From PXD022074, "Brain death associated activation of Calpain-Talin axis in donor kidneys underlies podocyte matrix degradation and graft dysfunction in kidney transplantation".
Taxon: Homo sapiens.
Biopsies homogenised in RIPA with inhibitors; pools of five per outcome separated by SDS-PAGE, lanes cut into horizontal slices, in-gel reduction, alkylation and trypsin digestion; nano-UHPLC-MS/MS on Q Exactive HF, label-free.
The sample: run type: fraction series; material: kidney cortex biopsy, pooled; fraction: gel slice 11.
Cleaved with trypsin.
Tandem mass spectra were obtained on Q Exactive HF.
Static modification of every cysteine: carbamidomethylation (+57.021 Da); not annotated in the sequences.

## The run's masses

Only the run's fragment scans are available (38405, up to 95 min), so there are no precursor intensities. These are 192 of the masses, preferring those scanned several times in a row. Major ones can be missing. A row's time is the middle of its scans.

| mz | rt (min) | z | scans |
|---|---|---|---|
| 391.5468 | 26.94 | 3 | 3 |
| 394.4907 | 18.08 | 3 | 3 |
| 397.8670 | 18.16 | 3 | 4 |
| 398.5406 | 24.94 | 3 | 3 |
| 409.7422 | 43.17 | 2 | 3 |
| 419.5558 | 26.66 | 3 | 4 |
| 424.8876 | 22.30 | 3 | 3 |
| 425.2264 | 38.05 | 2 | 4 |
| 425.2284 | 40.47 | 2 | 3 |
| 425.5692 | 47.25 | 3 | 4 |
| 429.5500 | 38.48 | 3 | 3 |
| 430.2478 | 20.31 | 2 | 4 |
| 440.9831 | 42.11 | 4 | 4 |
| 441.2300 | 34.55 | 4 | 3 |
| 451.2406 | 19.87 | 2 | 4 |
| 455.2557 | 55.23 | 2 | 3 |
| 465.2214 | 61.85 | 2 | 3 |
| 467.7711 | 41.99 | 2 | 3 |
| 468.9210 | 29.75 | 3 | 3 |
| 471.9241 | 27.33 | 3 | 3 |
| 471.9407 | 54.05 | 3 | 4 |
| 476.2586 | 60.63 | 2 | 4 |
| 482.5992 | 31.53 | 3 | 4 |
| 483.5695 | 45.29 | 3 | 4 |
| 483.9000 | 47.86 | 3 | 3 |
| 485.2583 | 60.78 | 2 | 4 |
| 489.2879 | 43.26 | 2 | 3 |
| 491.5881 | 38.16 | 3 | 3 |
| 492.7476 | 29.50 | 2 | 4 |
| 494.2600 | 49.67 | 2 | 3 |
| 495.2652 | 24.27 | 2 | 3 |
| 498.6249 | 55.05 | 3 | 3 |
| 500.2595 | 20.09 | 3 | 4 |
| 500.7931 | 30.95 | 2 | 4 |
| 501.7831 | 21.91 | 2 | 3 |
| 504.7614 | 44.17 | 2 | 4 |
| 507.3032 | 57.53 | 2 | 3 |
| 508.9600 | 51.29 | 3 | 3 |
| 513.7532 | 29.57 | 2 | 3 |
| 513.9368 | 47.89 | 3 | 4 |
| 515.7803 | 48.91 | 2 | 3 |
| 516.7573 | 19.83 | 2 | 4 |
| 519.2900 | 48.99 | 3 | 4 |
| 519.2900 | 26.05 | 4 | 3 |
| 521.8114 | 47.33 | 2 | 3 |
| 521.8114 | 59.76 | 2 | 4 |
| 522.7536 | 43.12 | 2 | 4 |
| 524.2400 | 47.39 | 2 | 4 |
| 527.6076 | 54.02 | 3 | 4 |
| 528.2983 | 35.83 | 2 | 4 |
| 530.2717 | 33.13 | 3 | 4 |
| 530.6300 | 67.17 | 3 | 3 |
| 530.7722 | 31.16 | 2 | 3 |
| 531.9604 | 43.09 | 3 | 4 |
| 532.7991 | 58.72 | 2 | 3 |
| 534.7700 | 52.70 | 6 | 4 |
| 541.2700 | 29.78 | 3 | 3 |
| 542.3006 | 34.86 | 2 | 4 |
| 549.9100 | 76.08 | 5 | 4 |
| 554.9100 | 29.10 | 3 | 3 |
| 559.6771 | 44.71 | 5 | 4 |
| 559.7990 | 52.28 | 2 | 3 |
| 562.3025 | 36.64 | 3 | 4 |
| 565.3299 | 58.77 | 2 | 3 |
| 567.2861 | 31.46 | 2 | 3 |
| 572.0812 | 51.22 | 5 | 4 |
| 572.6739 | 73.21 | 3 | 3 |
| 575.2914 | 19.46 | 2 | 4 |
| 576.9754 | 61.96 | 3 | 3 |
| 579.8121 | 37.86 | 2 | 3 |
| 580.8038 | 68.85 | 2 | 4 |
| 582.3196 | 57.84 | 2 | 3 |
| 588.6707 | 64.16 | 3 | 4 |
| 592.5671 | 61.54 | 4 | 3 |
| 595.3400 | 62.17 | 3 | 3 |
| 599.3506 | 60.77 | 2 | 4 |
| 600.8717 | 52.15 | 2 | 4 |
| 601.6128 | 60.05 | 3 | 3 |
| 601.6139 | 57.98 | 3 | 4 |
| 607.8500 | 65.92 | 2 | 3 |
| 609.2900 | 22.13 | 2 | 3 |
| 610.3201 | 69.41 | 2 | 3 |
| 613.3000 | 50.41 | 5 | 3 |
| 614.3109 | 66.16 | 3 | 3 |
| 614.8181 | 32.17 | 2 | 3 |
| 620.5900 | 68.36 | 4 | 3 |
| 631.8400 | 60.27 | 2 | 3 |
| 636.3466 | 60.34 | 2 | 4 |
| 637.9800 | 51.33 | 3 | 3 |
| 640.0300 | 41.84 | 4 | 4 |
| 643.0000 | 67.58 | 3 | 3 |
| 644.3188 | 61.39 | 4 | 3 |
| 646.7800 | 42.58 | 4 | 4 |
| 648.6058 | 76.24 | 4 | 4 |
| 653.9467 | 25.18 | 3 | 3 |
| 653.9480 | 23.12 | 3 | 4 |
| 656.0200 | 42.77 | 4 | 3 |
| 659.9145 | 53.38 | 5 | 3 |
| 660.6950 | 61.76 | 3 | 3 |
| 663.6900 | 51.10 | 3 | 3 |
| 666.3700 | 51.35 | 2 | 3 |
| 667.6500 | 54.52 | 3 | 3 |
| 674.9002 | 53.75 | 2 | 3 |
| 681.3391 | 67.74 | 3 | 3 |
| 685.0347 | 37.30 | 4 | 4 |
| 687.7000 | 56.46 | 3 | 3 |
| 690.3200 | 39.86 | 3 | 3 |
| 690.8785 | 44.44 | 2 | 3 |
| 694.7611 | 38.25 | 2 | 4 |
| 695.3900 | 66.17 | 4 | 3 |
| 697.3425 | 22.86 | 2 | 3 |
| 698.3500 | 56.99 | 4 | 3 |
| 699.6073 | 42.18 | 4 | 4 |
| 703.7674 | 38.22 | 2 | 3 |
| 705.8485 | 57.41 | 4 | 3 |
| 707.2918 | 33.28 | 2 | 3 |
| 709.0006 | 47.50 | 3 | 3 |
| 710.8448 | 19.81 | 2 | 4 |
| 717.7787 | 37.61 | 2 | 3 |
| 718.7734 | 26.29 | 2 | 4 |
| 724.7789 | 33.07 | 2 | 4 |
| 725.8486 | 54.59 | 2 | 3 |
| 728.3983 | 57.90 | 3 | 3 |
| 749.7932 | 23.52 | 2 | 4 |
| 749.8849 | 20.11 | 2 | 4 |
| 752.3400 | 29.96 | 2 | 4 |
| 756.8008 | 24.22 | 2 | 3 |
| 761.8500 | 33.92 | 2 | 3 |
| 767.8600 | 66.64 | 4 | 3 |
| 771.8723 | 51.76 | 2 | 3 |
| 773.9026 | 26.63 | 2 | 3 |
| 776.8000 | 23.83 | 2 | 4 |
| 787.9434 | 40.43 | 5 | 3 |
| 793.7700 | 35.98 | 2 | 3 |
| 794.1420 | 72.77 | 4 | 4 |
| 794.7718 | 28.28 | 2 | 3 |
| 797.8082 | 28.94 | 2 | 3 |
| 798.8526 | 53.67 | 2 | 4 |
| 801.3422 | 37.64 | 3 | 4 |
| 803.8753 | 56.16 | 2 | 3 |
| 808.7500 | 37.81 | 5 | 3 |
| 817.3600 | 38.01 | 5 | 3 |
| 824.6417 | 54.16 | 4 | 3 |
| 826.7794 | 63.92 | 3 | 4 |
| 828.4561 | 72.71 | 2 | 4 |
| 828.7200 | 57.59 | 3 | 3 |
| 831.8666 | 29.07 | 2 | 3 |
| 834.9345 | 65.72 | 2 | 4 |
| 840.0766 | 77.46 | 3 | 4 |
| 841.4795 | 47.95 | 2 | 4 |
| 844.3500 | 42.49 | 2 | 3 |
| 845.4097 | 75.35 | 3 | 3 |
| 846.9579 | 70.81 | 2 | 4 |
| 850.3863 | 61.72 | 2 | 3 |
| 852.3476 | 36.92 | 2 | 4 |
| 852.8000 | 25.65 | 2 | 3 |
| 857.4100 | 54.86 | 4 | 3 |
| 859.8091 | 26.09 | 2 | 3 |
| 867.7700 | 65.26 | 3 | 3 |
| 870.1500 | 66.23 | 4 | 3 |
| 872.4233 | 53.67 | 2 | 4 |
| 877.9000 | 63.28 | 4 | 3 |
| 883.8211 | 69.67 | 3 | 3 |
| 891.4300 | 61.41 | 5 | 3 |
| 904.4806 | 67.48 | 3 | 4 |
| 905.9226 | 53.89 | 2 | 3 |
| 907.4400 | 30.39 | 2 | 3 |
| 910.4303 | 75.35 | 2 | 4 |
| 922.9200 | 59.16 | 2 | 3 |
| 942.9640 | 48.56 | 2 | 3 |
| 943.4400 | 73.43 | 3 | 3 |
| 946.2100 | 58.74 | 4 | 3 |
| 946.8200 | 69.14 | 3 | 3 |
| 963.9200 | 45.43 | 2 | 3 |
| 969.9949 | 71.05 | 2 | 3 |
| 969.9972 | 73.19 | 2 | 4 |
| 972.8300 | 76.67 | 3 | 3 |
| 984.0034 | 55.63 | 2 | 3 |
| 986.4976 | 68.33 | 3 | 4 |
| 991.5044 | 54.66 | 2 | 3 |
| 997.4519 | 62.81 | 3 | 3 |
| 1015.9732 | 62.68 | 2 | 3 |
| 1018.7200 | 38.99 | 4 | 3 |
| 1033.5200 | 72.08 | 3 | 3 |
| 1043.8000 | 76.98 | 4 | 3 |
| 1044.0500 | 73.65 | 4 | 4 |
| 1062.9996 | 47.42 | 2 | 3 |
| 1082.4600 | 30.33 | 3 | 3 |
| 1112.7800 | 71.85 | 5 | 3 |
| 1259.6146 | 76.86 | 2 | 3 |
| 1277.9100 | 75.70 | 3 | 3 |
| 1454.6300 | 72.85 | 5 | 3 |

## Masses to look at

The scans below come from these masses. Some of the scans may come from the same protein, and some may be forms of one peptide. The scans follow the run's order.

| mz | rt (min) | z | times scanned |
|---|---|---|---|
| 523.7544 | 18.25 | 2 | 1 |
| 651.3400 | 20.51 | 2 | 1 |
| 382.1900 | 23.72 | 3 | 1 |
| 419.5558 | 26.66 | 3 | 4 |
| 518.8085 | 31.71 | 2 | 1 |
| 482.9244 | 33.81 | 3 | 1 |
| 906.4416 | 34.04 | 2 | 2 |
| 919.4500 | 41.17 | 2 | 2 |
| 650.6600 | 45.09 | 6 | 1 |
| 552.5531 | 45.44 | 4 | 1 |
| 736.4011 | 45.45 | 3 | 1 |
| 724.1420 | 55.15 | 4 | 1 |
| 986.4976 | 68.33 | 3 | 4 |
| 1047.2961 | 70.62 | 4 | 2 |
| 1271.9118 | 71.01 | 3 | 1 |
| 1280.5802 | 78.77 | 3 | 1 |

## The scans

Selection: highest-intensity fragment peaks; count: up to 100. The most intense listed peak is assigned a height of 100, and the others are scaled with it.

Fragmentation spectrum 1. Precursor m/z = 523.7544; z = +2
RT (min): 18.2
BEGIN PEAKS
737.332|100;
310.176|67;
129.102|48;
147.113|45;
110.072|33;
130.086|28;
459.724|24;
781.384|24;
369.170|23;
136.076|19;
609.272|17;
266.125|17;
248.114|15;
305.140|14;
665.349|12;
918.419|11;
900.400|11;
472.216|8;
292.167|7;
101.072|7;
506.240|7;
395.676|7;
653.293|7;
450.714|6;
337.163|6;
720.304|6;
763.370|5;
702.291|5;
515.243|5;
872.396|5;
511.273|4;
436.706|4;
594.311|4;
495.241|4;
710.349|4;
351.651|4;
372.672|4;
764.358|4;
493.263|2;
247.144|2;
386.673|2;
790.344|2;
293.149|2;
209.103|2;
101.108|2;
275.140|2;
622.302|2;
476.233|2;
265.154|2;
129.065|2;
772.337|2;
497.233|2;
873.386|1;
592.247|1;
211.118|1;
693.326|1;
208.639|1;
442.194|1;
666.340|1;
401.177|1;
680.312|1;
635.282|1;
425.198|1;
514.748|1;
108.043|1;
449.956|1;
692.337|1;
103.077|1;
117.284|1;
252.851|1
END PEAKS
Possible identities:
- GAHAREDYK	99%
Protein: Succinate dehydrogenase [ubiquinone] flavoprotein subunit, mitochondrial (SDHA, P31040)
Annotation: b(7) (737.33) | y(2) (310.18) | y(1)-H2O (129.10) | y(1) (147.11) | Imm-H (110.07) | y(1)-NH3 (130.09) | y(7)++ (459.72) | y(6) (781.38) | b(7)++ (369.17) | Imm-Y (136.08) | b(3) (266.13) | b(3)-H2O (248.11) | b(8) (900.40) | int ARED (472.22) | y(2)-H2O (292.17) | a(2) (101.07) | y(7)-H2O++ (450.71) | b(4) (337.16) | b(7)-NH3 (720.30) | y(6)-H2O (763.37) | p-NH3++ (515.24) | a(8) (872.40) | a(6) (594.31) | y(8)++ (495.24) | y(5) (710.35) | y(6)-NH3 (764.36) | b(5) (493.26) | y(2)-NH3 (293.15) | int AH (209.10) | Imm-K (101.11) | b(6) (622.30) | b(5)-NH3 (476.23) | b(2) (129.07) | y(5)-NH3 (693.33) | b(8)-NH3++ (442.19) | int RED (401.18) | y(3) (425.20) | p-H2O++ (514.75) | y(5)-H2O (692.34)

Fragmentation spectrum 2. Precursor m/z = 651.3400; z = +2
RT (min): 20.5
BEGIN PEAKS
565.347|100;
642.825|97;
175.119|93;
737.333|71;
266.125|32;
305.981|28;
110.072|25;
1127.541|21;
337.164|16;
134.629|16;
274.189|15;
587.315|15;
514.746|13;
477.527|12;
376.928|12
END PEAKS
Compared with scan 1, the neutral mass is about 255.17 Da heavier. Recurring here: scan 1's b(3), b(4) and b(7). Moved by the same mass, divided by the ion's charge: that scan's y(2) to 565.35 (y(4) here), y(7)++ to 587.32 (y(9)++ here).
Possible identities:
- GAHAREDYKVR	99%
Protein: Succinate dehydrogenase [ubiquinone] flavoprotein subunit, mitochondrial (SDHA, P31040)
Annotation: y(4) (565.35) | p-NH3++ (642.83) | y(1) (175.12) | b(7) (737.33) | b(3) (266.13) | Imm-H (110.07) | b(4) (337.16) | y(2) (274.19) | y(9)++ (587.32) | b(9)++ (514.75)

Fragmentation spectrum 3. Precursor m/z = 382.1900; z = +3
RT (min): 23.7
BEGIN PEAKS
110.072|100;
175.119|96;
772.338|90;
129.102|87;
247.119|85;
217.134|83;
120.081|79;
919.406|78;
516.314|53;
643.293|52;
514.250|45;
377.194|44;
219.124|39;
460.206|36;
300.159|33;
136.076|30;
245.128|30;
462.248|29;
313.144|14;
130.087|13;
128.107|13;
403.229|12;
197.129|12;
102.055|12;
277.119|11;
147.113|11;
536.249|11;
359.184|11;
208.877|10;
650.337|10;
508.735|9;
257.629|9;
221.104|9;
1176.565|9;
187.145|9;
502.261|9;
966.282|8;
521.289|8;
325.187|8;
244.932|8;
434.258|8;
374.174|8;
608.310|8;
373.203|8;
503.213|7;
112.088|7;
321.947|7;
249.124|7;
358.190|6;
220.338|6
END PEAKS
Possible identities:
- KPFEEHW[Oxidation]R	75%
Protein: Succinate dehydrogenase [ubiquinone] flavoprotein subunit, mitochondrial (SDHA, P31040), if the peptide is right
Annotation: Imm-H (110.07) | y(1) (175.12) | y(5) (772.34) | int PF-CO (217.13) | Imm-F (120.08) | y(6) (919.41) | y(4) (643.29) | y(3) (514.25) | y(2) (377.19) | y(6)++ (460.21) | int PF (245.13) | y(4)-H2O++ (313.14) | Imm-E (102.06) | int FE (277.12) | y(2)-H2O (359.18) | y(7)++ (508.74) | y(3)++ (257.63) | b(4) (502.26) | int PFEE (503.21) | Imm-R-NH3 (112.09) | int FE-CO (249.12)

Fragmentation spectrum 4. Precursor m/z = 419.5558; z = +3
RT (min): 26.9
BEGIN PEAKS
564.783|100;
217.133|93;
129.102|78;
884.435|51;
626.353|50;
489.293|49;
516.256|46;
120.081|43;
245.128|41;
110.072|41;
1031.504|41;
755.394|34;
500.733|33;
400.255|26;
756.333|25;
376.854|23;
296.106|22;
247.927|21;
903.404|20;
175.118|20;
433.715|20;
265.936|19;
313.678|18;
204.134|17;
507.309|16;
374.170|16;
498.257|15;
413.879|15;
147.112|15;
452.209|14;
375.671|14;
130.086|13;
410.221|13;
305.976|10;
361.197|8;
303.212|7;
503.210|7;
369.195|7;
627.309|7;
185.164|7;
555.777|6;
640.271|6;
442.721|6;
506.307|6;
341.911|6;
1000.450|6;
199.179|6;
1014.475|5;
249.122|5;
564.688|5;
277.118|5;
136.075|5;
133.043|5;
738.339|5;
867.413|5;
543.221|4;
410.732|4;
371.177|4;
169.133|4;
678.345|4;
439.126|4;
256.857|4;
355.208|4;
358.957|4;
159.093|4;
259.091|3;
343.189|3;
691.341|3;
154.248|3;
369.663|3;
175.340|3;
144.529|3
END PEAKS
Possible identities:
- KPFEEHWRK	99%
Protein: Succinate dehydrogenase [ubiquinone] flavoprotein subunit, mitochondrial (SDHA, P31040)
Annotation: y(8)++ (564.78) | int PF-CO (217.13) | y(1)-H2O (129.10) | y(6) (884.44) | y(4) (626.35) | y(3) (489.29) | y(7)++ (516.26) | Imm-F (120.08) | int PF (245.13) | Imm-H (110.07) | y(7) (1031.50) | y(5) (755.39) | y(8)+++ (376.85) | y(6)-H2O++ (433.72) | y(4)++ (313.68) | int PFE (374.17) | p-NH3+++ (413.88) | y(1) (147.11) | y(1)-NH3 (130.09) | y(2) (303.21) | int PFEE (503.21) | y(5)-H2O++ (369.20) | b(8)++ (555.78) | int PFEEH (640.27) | y(6)++ (442.72) | y(7)-NH3 (1014.48) | int FE-CO (249.12) | int FE (277.12) | y(6)-NH3 (867.41) | int FEEH (543.22) | b(3)-H2O (355.21) | Imm-W (159.09) | int EE (259.09) | int WR (343.19)

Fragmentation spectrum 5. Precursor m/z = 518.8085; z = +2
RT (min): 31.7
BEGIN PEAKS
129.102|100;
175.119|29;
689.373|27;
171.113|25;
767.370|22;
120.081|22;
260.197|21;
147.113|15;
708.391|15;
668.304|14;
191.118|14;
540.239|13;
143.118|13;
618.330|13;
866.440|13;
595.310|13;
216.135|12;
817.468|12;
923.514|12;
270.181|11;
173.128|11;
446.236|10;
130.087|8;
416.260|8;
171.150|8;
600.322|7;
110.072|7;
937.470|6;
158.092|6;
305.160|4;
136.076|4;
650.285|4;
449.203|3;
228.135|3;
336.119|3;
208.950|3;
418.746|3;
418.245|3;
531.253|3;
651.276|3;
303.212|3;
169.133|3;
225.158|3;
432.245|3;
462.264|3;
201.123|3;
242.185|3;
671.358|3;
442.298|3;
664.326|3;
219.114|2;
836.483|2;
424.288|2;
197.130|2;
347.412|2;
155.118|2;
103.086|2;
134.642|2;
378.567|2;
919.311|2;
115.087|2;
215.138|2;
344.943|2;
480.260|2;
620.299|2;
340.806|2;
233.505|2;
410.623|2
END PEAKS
Possible identities:
- ISKLYGDLK	90%
Protein: Succinate dehydrogenase [ubiquinone] flavoprotein subunit, mitochondrial (SDHA, P31040)
Annotation: y(1)-H2O (129.10) | y(2) (260.20) | y(1) (147.11) | y(6) (708.39) | y(5) (595.31) | y(8) (923.51) | a(2) (173.13) | y(1)-NH3 (130.09) | Imm-Y (136.08) | y(7)++ (418.75) | y(4) (432.25) | y(8)++ (462.26) | b(2) (201.12) | y(2)-H2O (242.19) | b(4) (442.30) | y(7) (836.48) | b(4)-H2O (424.29)
Looks chimeric with: VAVVQYSDR [z=2] - b(2) (171.11) | y(1) (175.12) | b(3) (270.18) | y(4) (540.24) | y(6) (767.37) | y(7) (866.44) | y(8) (937.47)

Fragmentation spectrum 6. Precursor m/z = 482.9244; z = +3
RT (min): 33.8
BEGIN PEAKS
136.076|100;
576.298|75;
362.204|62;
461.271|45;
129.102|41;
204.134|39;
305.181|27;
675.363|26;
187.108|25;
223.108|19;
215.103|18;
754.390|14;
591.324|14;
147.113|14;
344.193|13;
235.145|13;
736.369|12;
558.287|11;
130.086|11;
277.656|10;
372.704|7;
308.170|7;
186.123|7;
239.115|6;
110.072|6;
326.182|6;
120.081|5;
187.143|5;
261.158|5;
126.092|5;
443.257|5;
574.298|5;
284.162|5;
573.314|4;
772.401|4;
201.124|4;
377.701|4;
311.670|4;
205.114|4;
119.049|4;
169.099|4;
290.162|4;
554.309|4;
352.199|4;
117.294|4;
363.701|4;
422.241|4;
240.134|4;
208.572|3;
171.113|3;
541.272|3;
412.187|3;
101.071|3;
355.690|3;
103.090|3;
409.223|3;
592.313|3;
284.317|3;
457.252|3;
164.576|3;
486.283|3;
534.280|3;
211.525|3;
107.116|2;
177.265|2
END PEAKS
Possible identities:
- [Acetyl]-KHTLSYVDVGTGK	90%
Protein: Succinate dehydrogenase [ubiquinone] flavoprotein subunit, mitochondrial (SDHA, P31040)
Annotation: Imm-Y (136.08) | y(6) (576.30) | y(4) (362.20) | y(5) (461.27) | y(1)-H2O (129.10) | y(2) (204.13) | y(3) (305.18) | y(7) (675.36) | y(2)-NH3 (187.11) | int VD (215.10) | b(6)-H2O (754.39) | b(5)-H2O (591.32) | y(1) (147.11) | y(4)-H2O (344.19) | y(6)-H2O (558.29) | y(1)-NH3 (130.09) | b(2) (308.17) | y(2)-H2O (186.12) | int HT (239.12) | Imm-H (110.07) | y(5)-H2O (443.26) | b(6) (772.40) | int LS (201.12) | b(6)-H2O++ (377.70) | b(3)++ (205.11) | b(2)-H2O (290.16) | int HTL (352.20) | b(1) (171.11) | b(3) (409.22) | b(5)-NH3 (592.31) | b(9)-H2O++ (534.28)

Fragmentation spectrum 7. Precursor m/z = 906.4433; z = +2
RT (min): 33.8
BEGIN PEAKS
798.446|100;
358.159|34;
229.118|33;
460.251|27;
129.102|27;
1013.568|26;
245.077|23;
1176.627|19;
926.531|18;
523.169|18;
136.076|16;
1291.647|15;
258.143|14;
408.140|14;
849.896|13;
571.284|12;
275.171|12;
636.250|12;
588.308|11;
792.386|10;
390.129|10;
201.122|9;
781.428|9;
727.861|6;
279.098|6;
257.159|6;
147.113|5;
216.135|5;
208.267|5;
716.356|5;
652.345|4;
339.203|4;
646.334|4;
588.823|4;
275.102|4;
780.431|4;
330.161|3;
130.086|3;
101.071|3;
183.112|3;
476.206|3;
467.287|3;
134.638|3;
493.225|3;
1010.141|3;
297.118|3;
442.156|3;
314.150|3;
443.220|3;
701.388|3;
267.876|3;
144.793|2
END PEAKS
Possible identities:
- IDEYDYSKPIQGQQK	99%
Protein: Succinate dehydrogenase [ubiquinone] flavoprotein subunit, mitochondrial (SDHA, P31040)
Annotation: y(7) (798.45) | b(3) (358.16) | b(2) (229.12) | y(4) (460.25) | y(1)-H2O (129.10) | y(9) (1013.57) | int DE (245.08) | y(10) (1176.63) | y(8) (926.53) | int DEYD (523.17) | Imm-Y (136.08) | y(11) (1291.65) | y(2)-NH3 (258.14) | int DEY (408.14) | y(14)++ (849.90) | y(5)-NH3 (571.28) | y(2) (275.17) | b(5) (636.25) | y(5) (588.31) | y(13)++ (792.39) | int DEY-H2O (390.13) | a(2) (201.12) | y(7)-NH3 (781.43) | y(12)++ (727.86) | int YD (279.10) | y(2)-H2O (257.16) | y(1) (147.11) | int SK (216.14) | int PIQ (339.20) | y(11)++ (646.33) | y(10)++ (588.82) | a(3) (330.16) | y(1)-NH3 (130.09) | Imm-Q (101.07) | int YDY (442.16) | y(4)-NH3 (443.22) | y(6) (701.39)

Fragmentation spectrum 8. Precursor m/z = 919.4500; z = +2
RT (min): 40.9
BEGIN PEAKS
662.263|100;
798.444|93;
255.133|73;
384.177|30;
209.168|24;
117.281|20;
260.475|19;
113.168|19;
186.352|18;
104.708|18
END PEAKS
Possible identities:
- [Delta:H(2)C(2)]-IDEYDYSKPIQGQQK	40%
Protein: Succinate dehydrogenase [ubiquinone] flavoprotein subunit, mitochondrial (SDHA, P31040), if the peptide is right
Annotation: b(5) (662.26) | y(7) (798.44) | b(2) (255.13) | b(3) (384.18)

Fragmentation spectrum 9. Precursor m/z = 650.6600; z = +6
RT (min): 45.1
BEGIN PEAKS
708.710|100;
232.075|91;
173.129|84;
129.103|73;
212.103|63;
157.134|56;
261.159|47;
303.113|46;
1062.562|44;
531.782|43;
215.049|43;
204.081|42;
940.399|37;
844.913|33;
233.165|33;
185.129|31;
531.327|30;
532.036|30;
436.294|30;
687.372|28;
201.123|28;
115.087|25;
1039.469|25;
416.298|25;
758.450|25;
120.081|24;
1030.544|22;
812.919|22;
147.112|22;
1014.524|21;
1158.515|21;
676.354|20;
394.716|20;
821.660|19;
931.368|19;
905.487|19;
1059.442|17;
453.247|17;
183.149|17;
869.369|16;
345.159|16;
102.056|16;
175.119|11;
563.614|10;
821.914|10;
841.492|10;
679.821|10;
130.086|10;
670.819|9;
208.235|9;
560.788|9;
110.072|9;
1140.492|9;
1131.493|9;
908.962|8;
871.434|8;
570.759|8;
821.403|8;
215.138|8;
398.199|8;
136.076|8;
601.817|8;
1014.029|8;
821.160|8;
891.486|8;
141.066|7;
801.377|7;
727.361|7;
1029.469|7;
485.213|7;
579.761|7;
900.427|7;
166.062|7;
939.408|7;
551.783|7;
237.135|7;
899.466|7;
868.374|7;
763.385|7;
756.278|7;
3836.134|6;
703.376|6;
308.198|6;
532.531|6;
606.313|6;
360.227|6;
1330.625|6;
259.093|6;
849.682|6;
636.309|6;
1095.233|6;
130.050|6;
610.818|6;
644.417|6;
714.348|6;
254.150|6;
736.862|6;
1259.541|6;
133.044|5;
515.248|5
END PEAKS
Possible identities:
- ACALSIEESCRPGDKVPPIKPNAGEESVM[Oxidation]NLDKLR with an M+2 precursor	90%
Protein: Succinate dehydrogenase [ubiquinone] flavoprotein subunit, mitochondrial (SDHA, P31040)
Annotation: y(19)+++ (708.71) | b(2) (232.08) | b(3) (303.11) | y(19)++ (1062.56) | a(2) (204.08) | y(15)++ (844.91) | y(4) (531.33) | int PPIK (436.29) | y(3) (416.30) | y(6) (758.45) | y(15)-CH4SO++ (812.92) | y(18)++ isotope (1014.52) | y(18)+++ (676.35) | y(7) (905.49) | y(7)++ (453.25) | int CAL (345.16) | Imm-E (102.06) | y(1) (175.12) | y(15)+++ (563.61) | y(7)-CH4SO (841.49) | y(16)++ (908.96) | y(10)-H2O++ (601.82) | y(18)++ (1014.03) | b(5)-H2O (485.21) | int PPI (308.20) | y(16)+++ (606.31) | y(10)++ (610.82) | y(5) (644.42) | b(11)-H2O (1259.54) | Imm-C(cam) (133.04)

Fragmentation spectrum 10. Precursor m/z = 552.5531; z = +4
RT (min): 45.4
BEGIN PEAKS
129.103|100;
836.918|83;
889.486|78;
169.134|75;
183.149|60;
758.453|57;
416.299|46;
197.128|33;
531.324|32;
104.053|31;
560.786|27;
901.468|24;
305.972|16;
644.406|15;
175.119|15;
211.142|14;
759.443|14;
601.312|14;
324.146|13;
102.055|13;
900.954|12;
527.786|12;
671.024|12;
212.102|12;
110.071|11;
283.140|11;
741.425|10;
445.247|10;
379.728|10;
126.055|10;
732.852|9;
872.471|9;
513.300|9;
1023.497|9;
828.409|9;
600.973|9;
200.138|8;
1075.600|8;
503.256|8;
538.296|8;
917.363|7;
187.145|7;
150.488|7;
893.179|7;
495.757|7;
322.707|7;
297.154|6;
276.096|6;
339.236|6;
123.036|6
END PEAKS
Possible identities:
- VPPIKPNAGEESVMNLDKLR	99%
Protein: Succinate dehydrogenase [ubiquinone] flavoprotein subunit, mitochondrial (SDHA, P31040)
Annotation: y(15)++ (836.92) | y(7) (889.49) | a(2) (169.13) | int PI-CO (183.15) | y(6) (758.45) | y(3) (416.30) | b(2) (197.13) | y(4) (531.32) | Imm-M (104.05) | y(5) (644.41) | y(1) (175.12) | int PI (211.14) | b(12)-H2O++ (601.31) | Imm-E (102.06) | y(16)++ (900.95) | y(19)++++ (527.79) | y(18)+++ (671.02) | int PN (212.10) | int PNA (283.14) | y(6)-NH3 (741.43) | y(7)++ (445.25) | y(6)++ (379.73) | y(7)-NH3 (872.47) | y(15)-NH3++ (828.41) | y(16)+++ (600.97) | y(3)-NH3++ (200.14) | y(9) (1075.60) | y(9)++ (538.30) | y(5)++ (322.71) | int PIK (339.24)

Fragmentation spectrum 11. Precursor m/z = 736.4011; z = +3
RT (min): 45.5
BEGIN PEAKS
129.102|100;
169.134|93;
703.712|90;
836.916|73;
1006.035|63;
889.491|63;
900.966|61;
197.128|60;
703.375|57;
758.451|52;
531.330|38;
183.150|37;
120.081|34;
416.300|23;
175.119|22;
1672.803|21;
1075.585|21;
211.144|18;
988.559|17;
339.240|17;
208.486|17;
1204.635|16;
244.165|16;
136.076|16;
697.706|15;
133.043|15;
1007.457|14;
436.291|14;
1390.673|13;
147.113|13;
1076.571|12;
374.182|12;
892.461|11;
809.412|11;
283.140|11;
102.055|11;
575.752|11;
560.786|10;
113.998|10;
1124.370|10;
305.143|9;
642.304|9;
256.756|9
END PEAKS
The same neutral mass as scan 10, at another charge and at about the same time. Shared peaks include that scan's y(1), y(3), y(4), y(6), y(7), y(9), y(15)++ and y(16)++.
Possible identities:
- VPPIKPNAGEESVMNLDKLR	99%
Protein: Succinate dehydrogenase [ubiquinone] flavoprotein subunit, mitochondrial (SDHA, P31040)
Annotation: a(2) (169.13) | y(19)+++ isotope (703.71) | y(15)++ (836.92) | y(18)++ (1006.04) | y(7) (889.49) | y(16)++ (900.97) | b(2) (197.13) | y(19)+++ (703.38) | y(6) (758.45) | y(4) (531.33) | int PI-CO (183.15) | y(3) (416.30) | y(1) (175.12) | y(9) (1075.59) | int PI (211.14) | y(8) (988.56) | int PIK (339.24) | y(10) (1204.64) | int PPIK (436.29) | y(16)-NH3++ (892.46) | int PNA (283.14) | Imm-E (102.06)

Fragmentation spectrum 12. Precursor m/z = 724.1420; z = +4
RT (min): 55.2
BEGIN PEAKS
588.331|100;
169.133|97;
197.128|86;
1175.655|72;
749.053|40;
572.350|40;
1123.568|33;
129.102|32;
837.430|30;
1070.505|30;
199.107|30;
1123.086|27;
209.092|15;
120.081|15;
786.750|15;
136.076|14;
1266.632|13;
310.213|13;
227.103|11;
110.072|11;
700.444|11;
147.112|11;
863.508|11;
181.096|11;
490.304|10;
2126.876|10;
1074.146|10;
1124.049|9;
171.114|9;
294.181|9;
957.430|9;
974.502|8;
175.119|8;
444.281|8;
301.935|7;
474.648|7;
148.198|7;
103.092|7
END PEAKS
Possible identities:
- EPIPVLPTVHYNMGGIPTNYKGQVLR	90%
Protein: Succinate dehydrogenase [ubiquinone] flavoprotein subunit, mitochondrial (SDHA, P31040)
Annotation: y(10)++ (588.33) | int PV-CO (169.13) | int PV (197.13) | y(10) (1175.66) | y(20)+++ (749.05) | y(5) (572.35) | a(2) (199.11) | y(20)++ (1123.09) | b(2)-H2O (209.09) | y(21)+++ (786.75) | Imm-Y (136.08) | int IPV (310.21) | b(2) (227.10) | Imm-H (110.07) | y(6) (700.44) | y(7) (863.51) | int GI (171.11) | y(17)++ (974.50) | y(1) (175.12)

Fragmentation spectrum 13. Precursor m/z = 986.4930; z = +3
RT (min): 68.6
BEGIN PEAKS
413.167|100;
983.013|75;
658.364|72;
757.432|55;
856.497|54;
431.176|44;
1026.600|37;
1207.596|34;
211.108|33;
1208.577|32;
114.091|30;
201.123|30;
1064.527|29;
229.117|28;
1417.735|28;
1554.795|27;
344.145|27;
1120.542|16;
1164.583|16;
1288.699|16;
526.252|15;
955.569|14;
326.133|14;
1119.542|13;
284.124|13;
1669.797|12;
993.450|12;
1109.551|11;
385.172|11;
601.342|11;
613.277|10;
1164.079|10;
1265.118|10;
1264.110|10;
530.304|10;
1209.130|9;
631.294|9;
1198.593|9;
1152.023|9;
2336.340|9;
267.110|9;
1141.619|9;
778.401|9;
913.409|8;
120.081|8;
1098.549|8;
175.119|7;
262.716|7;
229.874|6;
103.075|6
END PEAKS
Possible identities:
- [Acetyl]-VSDSISAQYPVVDHEFDAVVVGAGGAGLR	90%
Protein: Succinate dehydrogenase [ubiquinone] flavoprotein subunit, mitochondrial (SDHA, P31040)
Annotation: b(4)-H2O (413.17) | y(20)++ (983.01) | y(8) (658.36) | y(9) (757.43) | y(10) (856.50) | b(4) (431.18) | y(12) (1026.60) | y(24)++ (1207.60) | b(2)-H2O (211.11) | a(1) (114.09) | a(2) (201.12) | y(21)++ (1064.53) | b(2) (229.12) | y(15) (1417.74) | y(16) (1554.80) | b(3) (344.15) | y(23)++ isotope (1164.58) | y(14) (1288.70) | b(5)-H2O (526.25) | y(11) (955.57) | b(3)-H2O (326.13) | b(9) (993.45) | y(7) (601.34) | b(6)-H2O (613.28) | y(23)++ (1164.08) | y(6) (530.30) | b(6) (631.29) | y(24)-H2O++ (1198.59) | int HE (267.11) | y(13) (1141.62) | Imm-F (120.08) | y(1) (175.12)

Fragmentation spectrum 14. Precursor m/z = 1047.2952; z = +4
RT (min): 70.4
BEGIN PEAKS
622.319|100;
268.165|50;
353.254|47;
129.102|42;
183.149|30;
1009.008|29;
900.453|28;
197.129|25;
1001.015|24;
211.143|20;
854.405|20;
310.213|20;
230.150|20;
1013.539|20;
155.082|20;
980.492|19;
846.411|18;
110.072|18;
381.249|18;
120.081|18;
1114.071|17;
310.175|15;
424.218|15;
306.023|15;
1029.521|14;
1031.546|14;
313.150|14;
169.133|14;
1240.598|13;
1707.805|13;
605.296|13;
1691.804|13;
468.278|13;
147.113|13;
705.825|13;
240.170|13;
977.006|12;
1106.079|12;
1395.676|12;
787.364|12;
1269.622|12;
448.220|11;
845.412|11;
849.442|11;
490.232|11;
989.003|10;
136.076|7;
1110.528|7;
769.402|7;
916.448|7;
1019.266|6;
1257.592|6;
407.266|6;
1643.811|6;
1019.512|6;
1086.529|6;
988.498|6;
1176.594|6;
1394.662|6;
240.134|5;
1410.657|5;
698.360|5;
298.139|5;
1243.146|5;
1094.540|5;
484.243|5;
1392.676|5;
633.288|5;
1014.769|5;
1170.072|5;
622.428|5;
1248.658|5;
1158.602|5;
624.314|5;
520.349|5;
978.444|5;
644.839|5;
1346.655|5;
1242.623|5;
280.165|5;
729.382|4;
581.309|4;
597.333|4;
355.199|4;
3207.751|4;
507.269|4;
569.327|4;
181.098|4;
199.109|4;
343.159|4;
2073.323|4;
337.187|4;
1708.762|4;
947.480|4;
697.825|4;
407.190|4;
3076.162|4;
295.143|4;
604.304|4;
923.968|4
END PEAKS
Possible identities:
- LPGISETAM[Oxidation]IFAGVDVTKEPIPVLPTVHYNMGGIPTNYK	99%
Protein: Succinate dehydrogenase [ubiquinone] flavoprotein subunit, mitochondrial (SDHA, P31040)
Annotation: y(5) (622.32) | b(3) (268.17) | a(4) (353.25) | y(1)-H2O (129.10) | a(2) (183.15) | int PV (197.13) | y(18)++ (1001.02) | b(2) (211.14) | int IPV (310.21) | int TK (230.15) | int PG (155.08) | y(9) (980.49) | y(15)++ (846.41) | Imm-H (110.07) | b(4) (381.25) | Imm-F (120.08) | y(2) (310.18) | y(3) (424.22) | b(10) (1029.52) | b(29)+++ (1031.55) | int PTN (313.15) | int PV-CO (169.13) | y(5)-NH3 (605.30) | y(15) (1691.80) | b(5) (468.28) | y(1) (147.11) | a(3) (240.17) | y(20)++ (1106.08) | y(8) (849.44) | b(19)++ isotope (989.00) | Imm-Y (136.08) | b(8) (769.40) | b(9) (916.45) | y(11) (1257.59) | int PIPV (407.27) | b(19)++ (988.50) | b(11) (1176.59) | y(12) (1394.66) | b(7) (698.36) | y(10) (1094.54) | b(11)-H2O (1158.60) | int PIPVL (520.35) | b(6) (597.33) | int KEP (355.20) | a(6) (569.33) | int PT-H2O (181.10) | int PT (199.11) | int AGVD (343.16) | int KEP-H2O (337.19) | y(12)++ (697.83) | y(3)-NH3 (407.19) | y(5)-H2O (604.30) | b(18)++ (923.97)

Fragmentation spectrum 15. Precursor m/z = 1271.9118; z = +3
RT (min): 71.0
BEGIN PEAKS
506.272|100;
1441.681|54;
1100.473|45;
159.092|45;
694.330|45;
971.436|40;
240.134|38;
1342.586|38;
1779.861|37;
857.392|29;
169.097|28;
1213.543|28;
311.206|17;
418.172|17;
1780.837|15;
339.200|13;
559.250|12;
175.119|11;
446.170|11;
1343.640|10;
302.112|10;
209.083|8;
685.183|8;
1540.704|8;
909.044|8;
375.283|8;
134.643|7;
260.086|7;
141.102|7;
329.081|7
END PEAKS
Possible identities:
- GSDWLGDQDAIHYM[Oxidation]TEQAPAAVVELENYGMPFSR	90%
Protein: Succinate dehydrogenase [ubiquinone] flavoprotein subunit, mitochondrial (SDHA, P31040)
Annotation: y(4) (506.27) | y(12) (1441.68) | y(9) (1100.47) | Imm-W (159.09) | y(6) (694.33) | y(8) (971.44) | int APA (240.13) | y(11) (1342.59) | y(16) (1779.86) | y(7) (857.39) | int AP (169.10) | a(4) (418.17) | int PAAV (339.20) | b(5) (559.25) | y(1) (175.12) | b(4) (446.17) | int DW (302.11) | b(3) (260.09) | int AP-CO (141.10)

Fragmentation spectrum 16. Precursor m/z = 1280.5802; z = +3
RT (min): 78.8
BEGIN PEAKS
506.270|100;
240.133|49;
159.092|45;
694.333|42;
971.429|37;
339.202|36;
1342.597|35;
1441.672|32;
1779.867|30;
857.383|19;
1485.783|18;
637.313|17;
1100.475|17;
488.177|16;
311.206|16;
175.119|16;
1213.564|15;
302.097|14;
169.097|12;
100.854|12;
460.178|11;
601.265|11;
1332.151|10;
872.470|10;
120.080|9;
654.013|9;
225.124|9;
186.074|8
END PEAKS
Possible identities:
- [Acetyl]-GSDWLGDQDAIHYMTEQAPAAVVELENYGMPFSR	35%
Protein: Succinate dehydrogenase [ubiquinone] flavoprotein subunit, mitochondrial (SDHA, P31040), if the peptide is right
Annotation: y(4) (506.27) | int APA (240.13) | Imm-W (159.09) | y(6) (694.33) | y(8) (971.43) | int PAAV (339.20) | y(11) (1342.60) | y(12) (1441.67) | y(16) (1779.87) | y(7) (857.38) | y(5) (637.31) | y(9) (1100.48) | b(4) (488.18) | y(1) (175.12) | y(10) (1213.56) | b(3) (302.10) | int AP (169.10) | a(4) (460.18) | b(5) (601.27) | Imm-F (120.08)

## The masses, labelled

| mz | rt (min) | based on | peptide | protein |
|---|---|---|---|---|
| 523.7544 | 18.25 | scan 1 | GAHAREDYK | SDHA |
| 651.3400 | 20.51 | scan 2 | GAHAREDYKVR | SDHA |
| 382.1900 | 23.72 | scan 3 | KPFEEHW[Oxidation]R (uncertain) | SDHA, if the peptide is right |
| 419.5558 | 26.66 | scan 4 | KPFEEHWRK | SDHA |
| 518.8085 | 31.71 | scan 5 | ISKLYGDLK | SDHA |
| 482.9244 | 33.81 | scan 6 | [Acetyl]-KHTLSYVDVGTGK | SDHA |
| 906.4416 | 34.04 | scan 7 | IDEYDYSKPIQGQQK | SDHA |
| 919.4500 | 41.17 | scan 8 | [Delta:H(2)C(2)]-IDEYDYSKPIQGQQK (only a guess) | SDHA, if the peptide is right |
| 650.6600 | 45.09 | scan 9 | ACALSIEESCRPGDKVPPIKPNAGEESVM[Oxidation]NLDKLR with an M+2 precursor | SDHA |
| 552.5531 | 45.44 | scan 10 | VPPIKPNAGEESVMNLDKLR | SDHA |
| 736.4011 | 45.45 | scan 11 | VPPIKPNAGEESVMNLDKLR | SDHA |
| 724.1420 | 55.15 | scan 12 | EPIPVLPTVHYNMGGIPTNYKGQVLR | SDHA |
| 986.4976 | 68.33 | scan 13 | [Acetyl]-VSDSISAQYPVVDHEFDAVVVGAGGAGLR | SDHA |
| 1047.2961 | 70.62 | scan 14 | LPGISETAM[Oxidation]IFAGVDVTKEPIPVLPTVHYNMGGIPTNYK | SDHA |
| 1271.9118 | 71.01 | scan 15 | GSDWLGDQDAIHYM[Oxidation]TEQAPAAVVELENYGMPFSR | SDHA |
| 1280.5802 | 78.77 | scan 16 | [Acetyl]-GSDWLGDQDAIHYMTEQAPAAVVELENYGMPFSR (only a guess) | SDHA, if the peptide is right |

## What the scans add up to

- Scans 1, 2, 4, 5, 6, 7, 9, 10, 11, 12, 13, 14 and 15: 12 peptides of Succinate dehydrogenase [ubiquinone] flavoprotein subunit, mitochondrial (SDHA, P31040). These scans cover residues 47-75, 129-162, 380-423, 466-500, 539-547 and 590-636 of its 664 residues. Scans 3, 8 and 16 may belong here too.